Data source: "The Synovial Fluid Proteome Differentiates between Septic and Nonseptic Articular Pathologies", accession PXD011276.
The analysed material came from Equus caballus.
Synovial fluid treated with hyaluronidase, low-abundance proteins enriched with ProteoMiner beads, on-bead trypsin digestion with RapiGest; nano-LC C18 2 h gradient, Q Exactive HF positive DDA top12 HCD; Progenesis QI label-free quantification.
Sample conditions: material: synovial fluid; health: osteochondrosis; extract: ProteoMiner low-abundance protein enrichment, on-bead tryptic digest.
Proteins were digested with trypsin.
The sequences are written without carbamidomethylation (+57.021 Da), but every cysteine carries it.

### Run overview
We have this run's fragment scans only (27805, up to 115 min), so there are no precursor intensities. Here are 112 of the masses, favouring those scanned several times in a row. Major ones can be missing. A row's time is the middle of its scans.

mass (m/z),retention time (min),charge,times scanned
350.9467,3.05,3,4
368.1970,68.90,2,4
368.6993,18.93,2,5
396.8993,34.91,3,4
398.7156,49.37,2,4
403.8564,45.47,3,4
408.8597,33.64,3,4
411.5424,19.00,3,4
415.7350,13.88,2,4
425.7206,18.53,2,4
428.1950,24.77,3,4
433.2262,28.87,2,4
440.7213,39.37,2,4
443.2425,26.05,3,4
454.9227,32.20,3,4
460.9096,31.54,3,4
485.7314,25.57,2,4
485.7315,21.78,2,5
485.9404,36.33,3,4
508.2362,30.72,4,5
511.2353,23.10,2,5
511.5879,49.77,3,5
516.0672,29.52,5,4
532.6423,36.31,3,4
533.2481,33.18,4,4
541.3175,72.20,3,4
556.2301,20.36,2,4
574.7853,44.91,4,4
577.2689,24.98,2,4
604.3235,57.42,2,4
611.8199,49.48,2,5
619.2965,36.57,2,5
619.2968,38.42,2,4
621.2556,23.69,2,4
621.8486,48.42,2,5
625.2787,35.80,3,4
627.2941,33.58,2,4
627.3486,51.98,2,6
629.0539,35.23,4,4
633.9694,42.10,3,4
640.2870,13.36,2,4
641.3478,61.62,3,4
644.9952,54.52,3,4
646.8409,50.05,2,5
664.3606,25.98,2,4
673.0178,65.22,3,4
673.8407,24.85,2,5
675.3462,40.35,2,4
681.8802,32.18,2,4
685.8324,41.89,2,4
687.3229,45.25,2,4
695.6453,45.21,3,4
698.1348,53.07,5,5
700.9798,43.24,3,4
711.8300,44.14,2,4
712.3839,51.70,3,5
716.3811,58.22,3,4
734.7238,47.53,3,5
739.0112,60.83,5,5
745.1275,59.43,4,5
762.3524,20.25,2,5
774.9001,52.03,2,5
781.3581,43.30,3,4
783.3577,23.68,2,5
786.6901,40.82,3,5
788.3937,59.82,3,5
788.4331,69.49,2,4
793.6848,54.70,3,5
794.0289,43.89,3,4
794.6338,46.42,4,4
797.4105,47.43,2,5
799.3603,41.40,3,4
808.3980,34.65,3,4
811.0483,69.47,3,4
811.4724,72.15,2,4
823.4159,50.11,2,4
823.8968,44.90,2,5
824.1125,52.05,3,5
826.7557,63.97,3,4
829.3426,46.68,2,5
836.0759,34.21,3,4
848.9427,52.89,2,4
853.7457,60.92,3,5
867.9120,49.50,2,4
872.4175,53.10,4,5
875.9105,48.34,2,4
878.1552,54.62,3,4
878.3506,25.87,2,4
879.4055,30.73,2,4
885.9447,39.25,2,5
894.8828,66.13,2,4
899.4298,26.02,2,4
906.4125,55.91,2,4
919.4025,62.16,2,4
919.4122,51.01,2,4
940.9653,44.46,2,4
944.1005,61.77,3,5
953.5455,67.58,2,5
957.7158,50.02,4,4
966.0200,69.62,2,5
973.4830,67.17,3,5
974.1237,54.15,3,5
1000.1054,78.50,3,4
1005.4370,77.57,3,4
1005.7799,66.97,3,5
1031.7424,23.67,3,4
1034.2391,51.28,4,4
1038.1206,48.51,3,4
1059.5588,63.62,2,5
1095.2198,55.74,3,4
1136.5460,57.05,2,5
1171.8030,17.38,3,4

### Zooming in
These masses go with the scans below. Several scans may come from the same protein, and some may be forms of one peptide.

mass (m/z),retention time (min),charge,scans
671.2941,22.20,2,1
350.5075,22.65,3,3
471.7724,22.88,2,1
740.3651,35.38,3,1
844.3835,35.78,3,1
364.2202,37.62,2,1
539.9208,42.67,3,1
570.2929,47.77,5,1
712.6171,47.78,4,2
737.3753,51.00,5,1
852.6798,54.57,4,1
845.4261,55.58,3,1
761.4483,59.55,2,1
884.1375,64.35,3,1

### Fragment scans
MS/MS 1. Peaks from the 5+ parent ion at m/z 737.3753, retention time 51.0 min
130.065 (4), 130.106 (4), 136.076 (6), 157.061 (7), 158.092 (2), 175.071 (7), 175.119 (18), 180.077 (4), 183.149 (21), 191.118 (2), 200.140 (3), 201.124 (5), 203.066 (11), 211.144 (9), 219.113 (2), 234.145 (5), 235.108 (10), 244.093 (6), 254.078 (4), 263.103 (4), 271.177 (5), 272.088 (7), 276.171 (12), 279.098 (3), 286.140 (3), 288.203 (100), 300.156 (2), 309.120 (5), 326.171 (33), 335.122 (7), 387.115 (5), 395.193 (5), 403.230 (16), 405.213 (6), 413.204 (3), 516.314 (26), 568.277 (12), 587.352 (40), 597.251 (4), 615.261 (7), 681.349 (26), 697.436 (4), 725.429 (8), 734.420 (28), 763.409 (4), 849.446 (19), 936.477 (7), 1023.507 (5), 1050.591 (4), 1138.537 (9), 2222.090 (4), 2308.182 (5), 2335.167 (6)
Fragment assignments:
157.061: internal-SS-H2O
158.092: y1-NH3
175.071: internal-SS
175.119: y1
183.149: internal-IP-CO
191.118: internal-FA-CO
203.066: internal-DS
211.144: internal-IP
219.113: internal-FA
235.108: internal-FS
244.093: internal-NE
263.103: internal-DF
271.177: y2-NH3
276.171: b2
288.203: y2
300.156: internal-ALD
326.171: internal-PID
403.230: y3
405.213: b3
413.204: internal-PIDS
516.314: y4
587.352: y5
615.261: internal-PIDSSD
734.420: y6
763.409: b6
849.446: y7
936.477: y8
1023.507: y9
1138.537: y10
2222.090: b19
2335.167: b20
Best candidate: FKETTRPFSNECLGTTRPVIPIDSSDFALDIR [probable]

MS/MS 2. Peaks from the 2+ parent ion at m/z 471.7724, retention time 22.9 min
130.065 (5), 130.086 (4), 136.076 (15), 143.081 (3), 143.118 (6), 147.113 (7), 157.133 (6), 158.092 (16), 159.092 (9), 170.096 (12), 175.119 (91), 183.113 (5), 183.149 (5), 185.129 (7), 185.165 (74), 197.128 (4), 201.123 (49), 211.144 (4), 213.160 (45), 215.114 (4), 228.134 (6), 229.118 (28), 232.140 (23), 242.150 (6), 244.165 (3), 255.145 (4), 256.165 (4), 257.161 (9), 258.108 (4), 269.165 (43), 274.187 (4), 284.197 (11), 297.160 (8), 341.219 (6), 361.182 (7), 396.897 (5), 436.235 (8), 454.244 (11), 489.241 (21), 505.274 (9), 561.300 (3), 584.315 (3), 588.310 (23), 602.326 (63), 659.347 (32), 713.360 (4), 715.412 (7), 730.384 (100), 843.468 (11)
Fragment assignments:
143.081: internal-AA
157.133: internal-LA-CO
158.092: y1-NH3
175.119: y1
185.129: internal-LA
185.165: a2
213.160: b2
215.114: y2-NH3
228.134: internal-VQ
232.140: y2
242.150: internal-AAV
256.165: internal-LAA
258.108: internal-QE
284.197: b3
361.182: y3
489.241: y4
588.310: y5
659.347: y6
713.360: y7-NH3
730.384: y7
843.468: y8
Best candidate: VLAAVQEGR [confident]

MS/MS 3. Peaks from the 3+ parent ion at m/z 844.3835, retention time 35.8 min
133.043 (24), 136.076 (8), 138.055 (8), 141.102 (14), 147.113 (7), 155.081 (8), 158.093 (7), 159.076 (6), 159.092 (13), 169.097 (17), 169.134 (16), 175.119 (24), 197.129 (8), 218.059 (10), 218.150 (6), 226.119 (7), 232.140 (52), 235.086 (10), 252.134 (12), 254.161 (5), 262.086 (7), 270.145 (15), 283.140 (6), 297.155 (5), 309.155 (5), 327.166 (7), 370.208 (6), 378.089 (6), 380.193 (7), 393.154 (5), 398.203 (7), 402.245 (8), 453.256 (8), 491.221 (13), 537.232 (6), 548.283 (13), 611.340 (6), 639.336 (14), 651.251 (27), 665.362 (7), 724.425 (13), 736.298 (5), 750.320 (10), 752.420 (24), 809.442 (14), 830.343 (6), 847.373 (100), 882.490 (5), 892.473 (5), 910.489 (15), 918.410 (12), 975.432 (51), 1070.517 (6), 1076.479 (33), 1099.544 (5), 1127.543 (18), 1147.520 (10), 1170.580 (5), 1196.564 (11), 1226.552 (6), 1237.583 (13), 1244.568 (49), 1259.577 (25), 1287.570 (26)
Fragment assignments:
133.043: Imm-C(cam)
141.102: internal-PA-CO
155.081: internal-PG
158.093: y1-NH3
159.076: internal-GT
159.092: Imm-W
169.097: internal-PA
169.134: internal-PV-CO
175.119: y1
197.129: internal-PV
218.059: internal-CG
226.119: internal-PGA
232.140: y2
252.134: internal-PAT-H2O
254.161: b2
262.086: internal-TC
270.145: internal-PAT
297.155: internal-PGAA
327.166: internal-PATG
378.089: internal-CGC
398.203: internal-PATGA
453.256: b5
491.221: y5
611.340: a6
639.336: b6
651.251: y6
724.425: a7
750.320: y7
752.420: b7
809.442: b8
830.343: y8-NH3
847.373: y8
882.490: a9
892.473: b9-H2O
910.489: b9
918.410: y9
975.432: y10
1070.517: b10
1076.479: y11
1099.544: a11
1127.543: b11
1147.520: y12
1226.552: y13-H2O
1244.568: y13
1259.577: a12
1287.570: b12
Best candidate: RPGAAWLGTCGCPATGAPVCGSDGR [confident]

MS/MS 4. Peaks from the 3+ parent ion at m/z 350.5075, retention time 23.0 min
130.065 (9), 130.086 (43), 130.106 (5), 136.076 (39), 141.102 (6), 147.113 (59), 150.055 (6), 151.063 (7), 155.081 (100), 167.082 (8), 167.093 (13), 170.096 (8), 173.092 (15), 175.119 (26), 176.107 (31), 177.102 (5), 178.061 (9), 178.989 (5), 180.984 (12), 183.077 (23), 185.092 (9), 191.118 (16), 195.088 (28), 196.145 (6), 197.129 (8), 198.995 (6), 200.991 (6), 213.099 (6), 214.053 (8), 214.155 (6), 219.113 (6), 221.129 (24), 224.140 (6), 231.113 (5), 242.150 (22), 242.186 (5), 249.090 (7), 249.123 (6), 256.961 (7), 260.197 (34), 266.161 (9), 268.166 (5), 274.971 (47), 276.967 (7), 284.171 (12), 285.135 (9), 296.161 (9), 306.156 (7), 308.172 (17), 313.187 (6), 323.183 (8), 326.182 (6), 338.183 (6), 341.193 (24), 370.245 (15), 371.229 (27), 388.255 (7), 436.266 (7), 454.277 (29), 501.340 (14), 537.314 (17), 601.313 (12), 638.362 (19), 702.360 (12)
Fragment assignments:
130.086: y1-NH3
147.113: y1
173.092: a2
183.077: b2-H2O
266.161: y2-H2O
284.171: y2
308.172: internal-IGH
323.183: y3-H2O
341.193: y3
436.266: y4-H2O
454.277: y4
537.314: y5-CH4SO
601.313: y5
638.362: y6-CH4SO
702.360: y6
Best candidate: EAFTM(+15.99)IGHK [confident]

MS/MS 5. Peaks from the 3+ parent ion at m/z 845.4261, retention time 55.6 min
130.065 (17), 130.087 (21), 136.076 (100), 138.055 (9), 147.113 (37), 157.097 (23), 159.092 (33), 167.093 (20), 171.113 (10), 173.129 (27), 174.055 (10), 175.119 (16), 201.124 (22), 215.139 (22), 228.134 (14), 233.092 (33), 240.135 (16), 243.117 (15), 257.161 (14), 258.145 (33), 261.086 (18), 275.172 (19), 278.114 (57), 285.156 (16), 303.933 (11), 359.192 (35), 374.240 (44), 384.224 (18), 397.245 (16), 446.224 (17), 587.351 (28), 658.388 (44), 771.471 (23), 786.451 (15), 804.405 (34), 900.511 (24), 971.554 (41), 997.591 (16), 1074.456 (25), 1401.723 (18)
Fragment assignments:
130.087: y1-NH3
136.076: Imm-Y
147.113: y1
171.113: internal-VA
228.134: internal-VQ
257.161: y2-H2O
258.145: y2-NH3
261.086: b2-NH3
275.172: y2
278.114: b2
285.156: internal-ANV
359.192: internal-TEK
374.240: y3
384.224: internal-ANVV
587.351: y5
658.388: y6
771.471: y7
900.511: y8
971.554: y9
Best candidate: YNPTEKAESESDLVAEIANVVQK [probable]

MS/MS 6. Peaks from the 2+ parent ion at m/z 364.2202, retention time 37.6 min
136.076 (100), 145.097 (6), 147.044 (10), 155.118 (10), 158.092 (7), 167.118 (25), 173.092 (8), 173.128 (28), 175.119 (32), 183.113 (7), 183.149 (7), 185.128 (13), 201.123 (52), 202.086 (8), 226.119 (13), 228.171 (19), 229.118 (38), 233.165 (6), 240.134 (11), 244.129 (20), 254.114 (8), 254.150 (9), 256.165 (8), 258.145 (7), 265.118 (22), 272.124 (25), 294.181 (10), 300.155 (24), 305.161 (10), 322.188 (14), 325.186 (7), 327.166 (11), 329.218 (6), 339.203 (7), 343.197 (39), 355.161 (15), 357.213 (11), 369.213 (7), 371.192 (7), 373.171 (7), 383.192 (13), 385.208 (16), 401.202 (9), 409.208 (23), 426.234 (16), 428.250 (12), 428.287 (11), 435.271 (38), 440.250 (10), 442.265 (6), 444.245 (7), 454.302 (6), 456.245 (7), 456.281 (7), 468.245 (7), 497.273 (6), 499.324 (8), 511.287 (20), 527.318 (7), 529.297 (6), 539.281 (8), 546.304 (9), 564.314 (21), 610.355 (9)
Fragment assignments: none made
Best candidate: not identified

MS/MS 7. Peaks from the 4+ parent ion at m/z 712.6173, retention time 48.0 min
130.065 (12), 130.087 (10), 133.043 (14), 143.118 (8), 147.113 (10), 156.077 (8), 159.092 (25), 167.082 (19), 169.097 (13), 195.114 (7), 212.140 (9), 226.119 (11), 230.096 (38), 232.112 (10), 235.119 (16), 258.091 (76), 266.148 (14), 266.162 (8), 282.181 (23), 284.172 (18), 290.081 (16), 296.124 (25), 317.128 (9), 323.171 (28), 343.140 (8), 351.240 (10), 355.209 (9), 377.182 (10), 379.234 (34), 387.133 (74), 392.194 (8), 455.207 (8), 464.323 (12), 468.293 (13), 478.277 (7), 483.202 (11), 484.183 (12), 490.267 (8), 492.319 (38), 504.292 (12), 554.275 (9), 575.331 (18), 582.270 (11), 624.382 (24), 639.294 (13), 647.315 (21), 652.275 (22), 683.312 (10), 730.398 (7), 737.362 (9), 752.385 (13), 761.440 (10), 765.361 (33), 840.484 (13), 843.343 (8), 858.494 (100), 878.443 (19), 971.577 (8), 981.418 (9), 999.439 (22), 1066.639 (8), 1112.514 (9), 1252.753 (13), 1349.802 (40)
Fragment assignments:
130.087: y1-NH3
133.043: Imm-C(cam)
147.113: y1
159.092: Imm-W
266.148: internal-PPA
266.162: y2-H2O
282.181: internal-PAL
284.172: y2
317.128: internal-CVG
323.171: internal-PPQ
343.140: b3-H2O
355.209: y3
379.234: internal-PPAL
387.133: internal-PCE
468.293: y4
483.202: internal-PPQC
484.183: internal-PCEP
492.319: internal-PPALI
504.292: internal-PHGVL
575.331: internal-PHGVLA
582.270: internal-PPQCV
624.382: y6
639.294: internal-PPQCVG
652.275: internal-PCEPPA
683.312: b6
761.440: y7
843.343: b7
858.494: y8
971.577: y9
981.418: b9-H2O
999.439: b9
1112.514: b10
1252.753: y12
1349.802: y13
Best candidate: WSSPPQCVGIPCEPPALIPHGVLAHK [confident]

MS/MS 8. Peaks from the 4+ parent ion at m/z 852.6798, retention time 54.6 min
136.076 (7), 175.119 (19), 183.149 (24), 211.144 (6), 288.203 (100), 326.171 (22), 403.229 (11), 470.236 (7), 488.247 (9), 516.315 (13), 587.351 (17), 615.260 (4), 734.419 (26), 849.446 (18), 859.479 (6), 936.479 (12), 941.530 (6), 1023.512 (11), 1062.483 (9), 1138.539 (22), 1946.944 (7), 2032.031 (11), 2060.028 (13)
Against scan 1, the neutral mass is about 275.15 Da lighter. Recurring here: scan 1's y3, y4, y5, y6, y7, y8, y9 and y10. Shifted by that mass: scan 1's b6 to 488.247 (b4 here), b19 to 1946.944 (b17 here), b20 to 2060.028 (b18 here).
Fragment assignments:
175.119: y1
183.149: internal-IP-CO
211.144: internal-IP
288.203: y2
326.171: internal-PID
403.229: y3
470.236: b4-H2O
488.247: b4
516.315: y4
587.351: y5
615.260: internal-PIDSSD
734.419: y6
849.446: y7
936.479: y8
1023.512: y9
1062.483: b9
1138.539: y10
1946.944: b17
2032.031: a18
2060.028: b18
Best candidate: ETTRPFSNECLGTTRPVIPIDSSDFALDIR [probable]

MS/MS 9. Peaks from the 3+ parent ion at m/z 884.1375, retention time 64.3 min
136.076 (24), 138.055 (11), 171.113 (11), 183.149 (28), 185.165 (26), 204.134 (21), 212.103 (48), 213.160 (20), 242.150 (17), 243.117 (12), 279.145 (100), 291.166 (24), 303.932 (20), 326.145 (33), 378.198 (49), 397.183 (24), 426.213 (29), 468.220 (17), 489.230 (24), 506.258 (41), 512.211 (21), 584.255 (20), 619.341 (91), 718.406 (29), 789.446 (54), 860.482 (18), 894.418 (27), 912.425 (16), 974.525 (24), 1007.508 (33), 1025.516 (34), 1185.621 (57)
Fragment assignments:
171.113: b2
185.165: internal-LV-CO
204.134: y2
212.103: internal-PN
213.160: internal-LV
242.150: internal-LQ
291.166: y3
326.145: internal-PNN
378.198: y4
397.183: internal-PNNA
468.220: internal-PNNAA
489.230: y5-NH3
506.258: y5
584.255: internal-PIEED
619.341: y6
718.406: y7
789.446: y8
860.482: y9
894.418: b9-H2O
912.425: b9
974.525: y10
1007.508: b10-H2O
1025.516: b10
1185.621: y12
Best candidate: GLGPIEEDTILVIDPNNAAVLQSSGK [confident]

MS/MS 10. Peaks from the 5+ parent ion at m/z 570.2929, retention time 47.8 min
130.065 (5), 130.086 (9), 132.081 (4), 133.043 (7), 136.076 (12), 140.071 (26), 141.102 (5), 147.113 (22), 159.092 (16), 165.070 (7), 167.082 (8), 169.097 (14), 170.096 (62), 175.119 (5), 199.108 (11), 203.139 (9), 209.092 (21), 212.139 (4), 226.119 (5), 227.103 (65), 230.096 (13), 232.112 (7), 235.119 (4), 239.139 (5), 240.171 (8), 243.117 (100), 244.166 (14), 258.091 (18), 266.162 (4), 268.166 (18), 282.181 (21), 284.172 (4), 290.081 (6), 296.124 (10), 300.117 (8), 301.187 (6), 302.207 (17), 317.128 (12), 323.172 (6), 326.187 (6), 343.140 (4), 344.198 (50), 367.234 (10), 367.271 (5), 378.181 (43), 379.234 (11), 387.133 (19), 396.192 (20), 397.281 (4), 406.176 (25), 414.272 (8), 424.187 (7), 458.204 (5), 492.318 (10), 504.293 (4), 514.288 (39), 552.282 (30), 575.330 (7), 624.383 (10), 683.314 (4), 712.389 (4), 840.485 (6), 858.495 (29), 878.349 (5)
Same neutral mass as scan 7, in a different charge state and at about the same time. Recurring here: that scan's b6, y1, y2, y6 and y8.
Fragment assignments:
130.086: y1-NH3
133.043: Imm-C(cam)
147.113: y1
159.092: Imm-W
266.162: y2-H2O
284.172: y2
343.140: b3-H2O
458.204: b4
624.383: y6
683.314: b6
858.495: y8
Best candidate: WSSPPQCVGIPCEPPALIPHGVLAHK [possible]

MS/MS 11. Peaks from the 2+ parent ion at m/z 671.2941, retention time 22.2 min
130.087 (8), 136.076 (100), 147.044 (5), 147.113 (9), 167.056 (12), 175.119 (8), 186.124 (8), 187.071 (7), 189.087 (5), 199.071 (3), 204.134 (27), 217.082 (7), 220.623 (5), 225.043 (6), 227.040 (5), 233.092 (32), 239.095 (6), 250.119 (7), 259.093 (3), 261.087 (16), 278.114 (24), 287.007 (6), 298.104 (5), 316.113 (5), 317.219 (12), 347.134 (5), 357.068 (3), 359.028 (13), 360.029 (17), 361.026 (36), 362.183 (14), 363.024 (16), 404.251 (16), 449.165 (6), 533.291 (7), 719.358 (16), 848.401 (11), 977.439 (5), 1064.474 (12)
Fragment assignments:
130.087: y1-NH3
136.076: Imm-Y
147.113: y1
186.124: y2-H2O
187.071: internal-EG
189.087: internal-SE-CO
199.071: internal-SE-H2O
204.134: y2
217.082: internal-SE
250.119: a2
259.093: internal-EE
261.087: b2-NH3
278.114: b2
298.104: internal-EEG-H2O
316.113: internal-EEG
317.219: y3
347.134: b3-H2O
404.251: y4
533.291: y5
719.358: y7
848.401: y8
977.439: y9
1064.474: y10
Best candidate: YNSEEGEESLGK [confident]

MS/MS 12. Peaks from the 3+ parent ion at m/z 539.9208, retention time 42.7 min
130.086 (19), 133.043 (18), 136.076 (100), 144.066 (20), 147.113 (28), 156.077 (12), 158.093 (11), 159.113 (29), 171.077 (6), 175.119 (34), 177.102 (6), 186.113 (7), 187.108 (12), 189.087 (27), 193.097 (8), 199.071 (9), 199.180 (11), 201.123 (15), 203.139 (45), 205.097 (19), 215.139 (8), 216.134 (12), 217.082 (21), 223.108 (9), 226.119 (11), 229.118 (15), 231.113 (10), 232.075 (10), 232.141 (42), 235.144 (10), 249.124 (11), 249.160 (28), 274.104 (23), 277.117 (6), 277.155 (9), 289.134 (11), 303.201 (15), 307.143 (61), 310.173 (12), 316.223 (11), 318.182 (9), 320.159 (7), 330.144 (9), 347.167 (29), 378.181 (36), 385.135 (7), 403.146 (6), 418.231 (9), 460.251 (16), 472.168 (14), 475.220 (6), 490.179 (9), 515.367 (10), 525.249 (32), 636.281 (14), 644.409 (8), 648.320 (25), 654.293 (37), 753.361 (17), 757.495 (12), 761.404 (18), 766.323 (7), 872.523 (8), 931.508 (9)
Fragment assignments:
130.086: y1-NH3
133.043: Imm-C(cam)
136.076: Imm-Y
147.113: y1
249.160: a2
274.104: internal-TGD
277.155: b2
289.134: y2-H2O
307.143: y2
378.181: y3
403.146: internal-ETGD
475.220: b4-H2O
525.249: y4
636.281: y5-H2O
654.293: y5
753.361: y6
766.323: b7
Best candidate: LYSETGDVVEFACK [confident]

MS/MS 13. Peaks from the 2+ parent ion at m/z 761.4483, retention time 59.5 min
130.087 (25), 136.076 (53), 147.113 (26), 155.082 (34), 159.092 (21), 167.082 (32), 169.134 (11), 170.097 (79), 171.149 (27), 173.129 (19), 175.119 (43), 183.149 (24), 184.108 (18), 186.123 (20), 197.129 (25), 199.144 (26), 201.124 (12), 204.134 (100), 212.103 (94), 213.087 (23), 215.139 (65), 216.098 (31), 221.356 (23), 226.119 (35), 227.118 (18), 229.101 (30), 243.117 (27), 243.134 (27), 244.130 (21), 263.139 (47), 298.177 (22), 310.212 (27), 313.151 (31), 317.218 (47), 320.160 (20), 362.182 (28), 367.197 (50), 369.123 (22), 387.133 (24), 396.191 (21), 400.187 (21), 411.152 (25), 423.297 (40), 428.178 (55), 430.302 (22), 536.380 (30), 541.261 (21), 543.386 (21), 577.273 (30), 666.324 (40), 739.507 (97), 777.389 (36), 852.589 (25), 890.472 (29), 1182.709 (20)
Fragment assignments:
130.087: y1-NH3
147.113: y1
186.123: y2-H2O
204.134: y2
215.139: a2
243.134: b2
310.212: internal-LPV
313.151: internal-PNT
317.218: y3
423.297: internal-LPVL
428.178: internal-PNTD
430.302: y4
536.380: internal-PVLLL
541.261: internal-PNTDL
543.386: y5
739.507: y7
852.589: y8
1182.709: y11
Best candidate: IEPNTDLPVLLLGK [confident]

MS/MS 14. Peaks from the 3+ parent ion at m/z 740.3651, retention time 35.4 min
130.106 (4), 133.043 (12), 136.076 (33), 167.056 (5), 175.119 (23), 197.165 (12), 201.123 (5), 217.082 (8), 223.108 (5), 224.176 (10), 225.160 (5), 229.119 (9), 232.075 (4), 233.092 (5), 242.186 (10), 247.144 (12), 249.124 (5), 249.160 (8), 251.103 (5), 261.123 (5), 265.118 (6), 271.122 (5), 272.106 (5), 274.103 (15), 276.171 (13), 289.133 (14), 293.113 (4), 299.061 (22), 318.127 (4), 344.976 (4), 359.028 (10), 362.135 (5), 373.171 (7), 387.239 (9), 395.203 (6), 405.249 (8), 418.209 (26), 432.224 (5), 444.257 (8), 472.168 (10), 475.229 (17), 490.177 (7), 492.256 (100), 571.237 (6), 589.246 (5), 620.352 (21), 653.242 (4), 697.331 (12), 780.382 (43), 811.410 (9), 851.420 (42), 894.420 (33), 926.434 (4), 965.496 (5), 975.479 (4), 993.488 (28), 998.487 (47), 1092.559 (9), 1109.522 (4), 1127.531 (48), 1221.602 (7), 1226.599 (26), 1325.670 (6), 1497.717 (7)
Fragment assignments:
133.043: Imm-C(cam)
136.076: Imm-Y
175.119: y1
201.123: internal-VE-CO
217.082: internal-SE
223.108: internal-YS-CO
224.176: b2-H2O
225.160: b2-NH3
229.119: internal-VE
232.075: internal-AC
233.092: internal-YS-H2O
242.186: b2
251.103: internal-YS
274.103: internal-TGD
289.133: internal-CK
318.127: internal-SET
373.171: internal-TGDV
387.239: b3-H2O
395.203: y3
405.249: b3
475.229: y4-NH3
492.256: y4
620.352: y5
780.382: y6
851.420: y7
894.420: b8
965.496: a9
975.479: b9-H2O
993.488: b9
998.487: y8
1092.559: b10
1109.522: y9-H2O
1127.531: y9
1221.602: b11
1226.599: y10
1325.670: y11
1497.717: y13
Best candidate: KLYSETGDVVEFACKPGYR [confident]

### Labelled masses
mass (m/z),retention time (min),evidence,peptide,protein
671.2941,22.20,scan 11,YNSEEGEESLGK,RARRES1
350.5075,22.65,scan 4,EAFTM(+15.99)IGHK,CFH
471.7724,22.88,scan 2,VLAAVQEGR,RARRES1
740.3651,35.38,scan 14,KLYSETGDVVEFACKPGYR,CFH
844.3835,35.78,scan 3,RPGAAWLGTCGCPATGAPVCGSDGR,HTRA4
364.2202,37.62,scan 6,unknown,-
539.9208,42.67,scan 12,LYSETGDVVEFACK,CFH
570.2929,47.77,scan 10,WSSPPQCVGIPCEPPALIPHGVLAHK (uncertain),"CFH, if the peptide is right"
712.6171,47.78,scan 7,WSSPPQCVGIPCEPPALIPHGVLAHK,CFH
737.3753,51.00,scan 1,FKETTRPFSNECLGTTRPVIPIDSSDFALDIR,Precursor peptide (Q28390)
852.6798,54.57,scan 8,ETTRPFSNECLGTTRPVIPIDSSDFALDIR,Precursor peptide (Q28390)
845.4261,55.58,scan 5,YNPTEKAESESDLVAEIANVVQK,Precursor peptide (Q28390)
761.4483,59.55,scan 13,IEPNTDLPVLLLGK,HTRA4
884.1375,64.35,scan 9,GLGPIEEDTILVIDPNNAAVLQSSGK,Precursor peptide (Q28390)

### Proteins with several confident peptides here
- Scans 1, 5, 8 and 9: 4 peptides of Precursor peptide (Q28390). These scans cover residues 31-62, 408-430 and 549-574 of its 1020 residues.
- Scans 2 and 11: 2 peptides of Retinoic acid receptor responder 1 (RARRES1, A0A3Q2HRJ9). These scans cover residues 78-86 and 106-117 of its 286 residues.
- Scans 3 and 13: 2 peptides of HtrA serine peptidase 4 (HTRA4, F6QQ32). These scans cover residues 102-126 and 259-272 of its 482 residues.
- Scans 4, 7, 12 and 14: 4 peptides of Complement factor H (CFH, F7E3H8). These scans cover residues 729-737, 934-959 and 1143-1161 of its 1192 residues. Scan 10 may belong here too.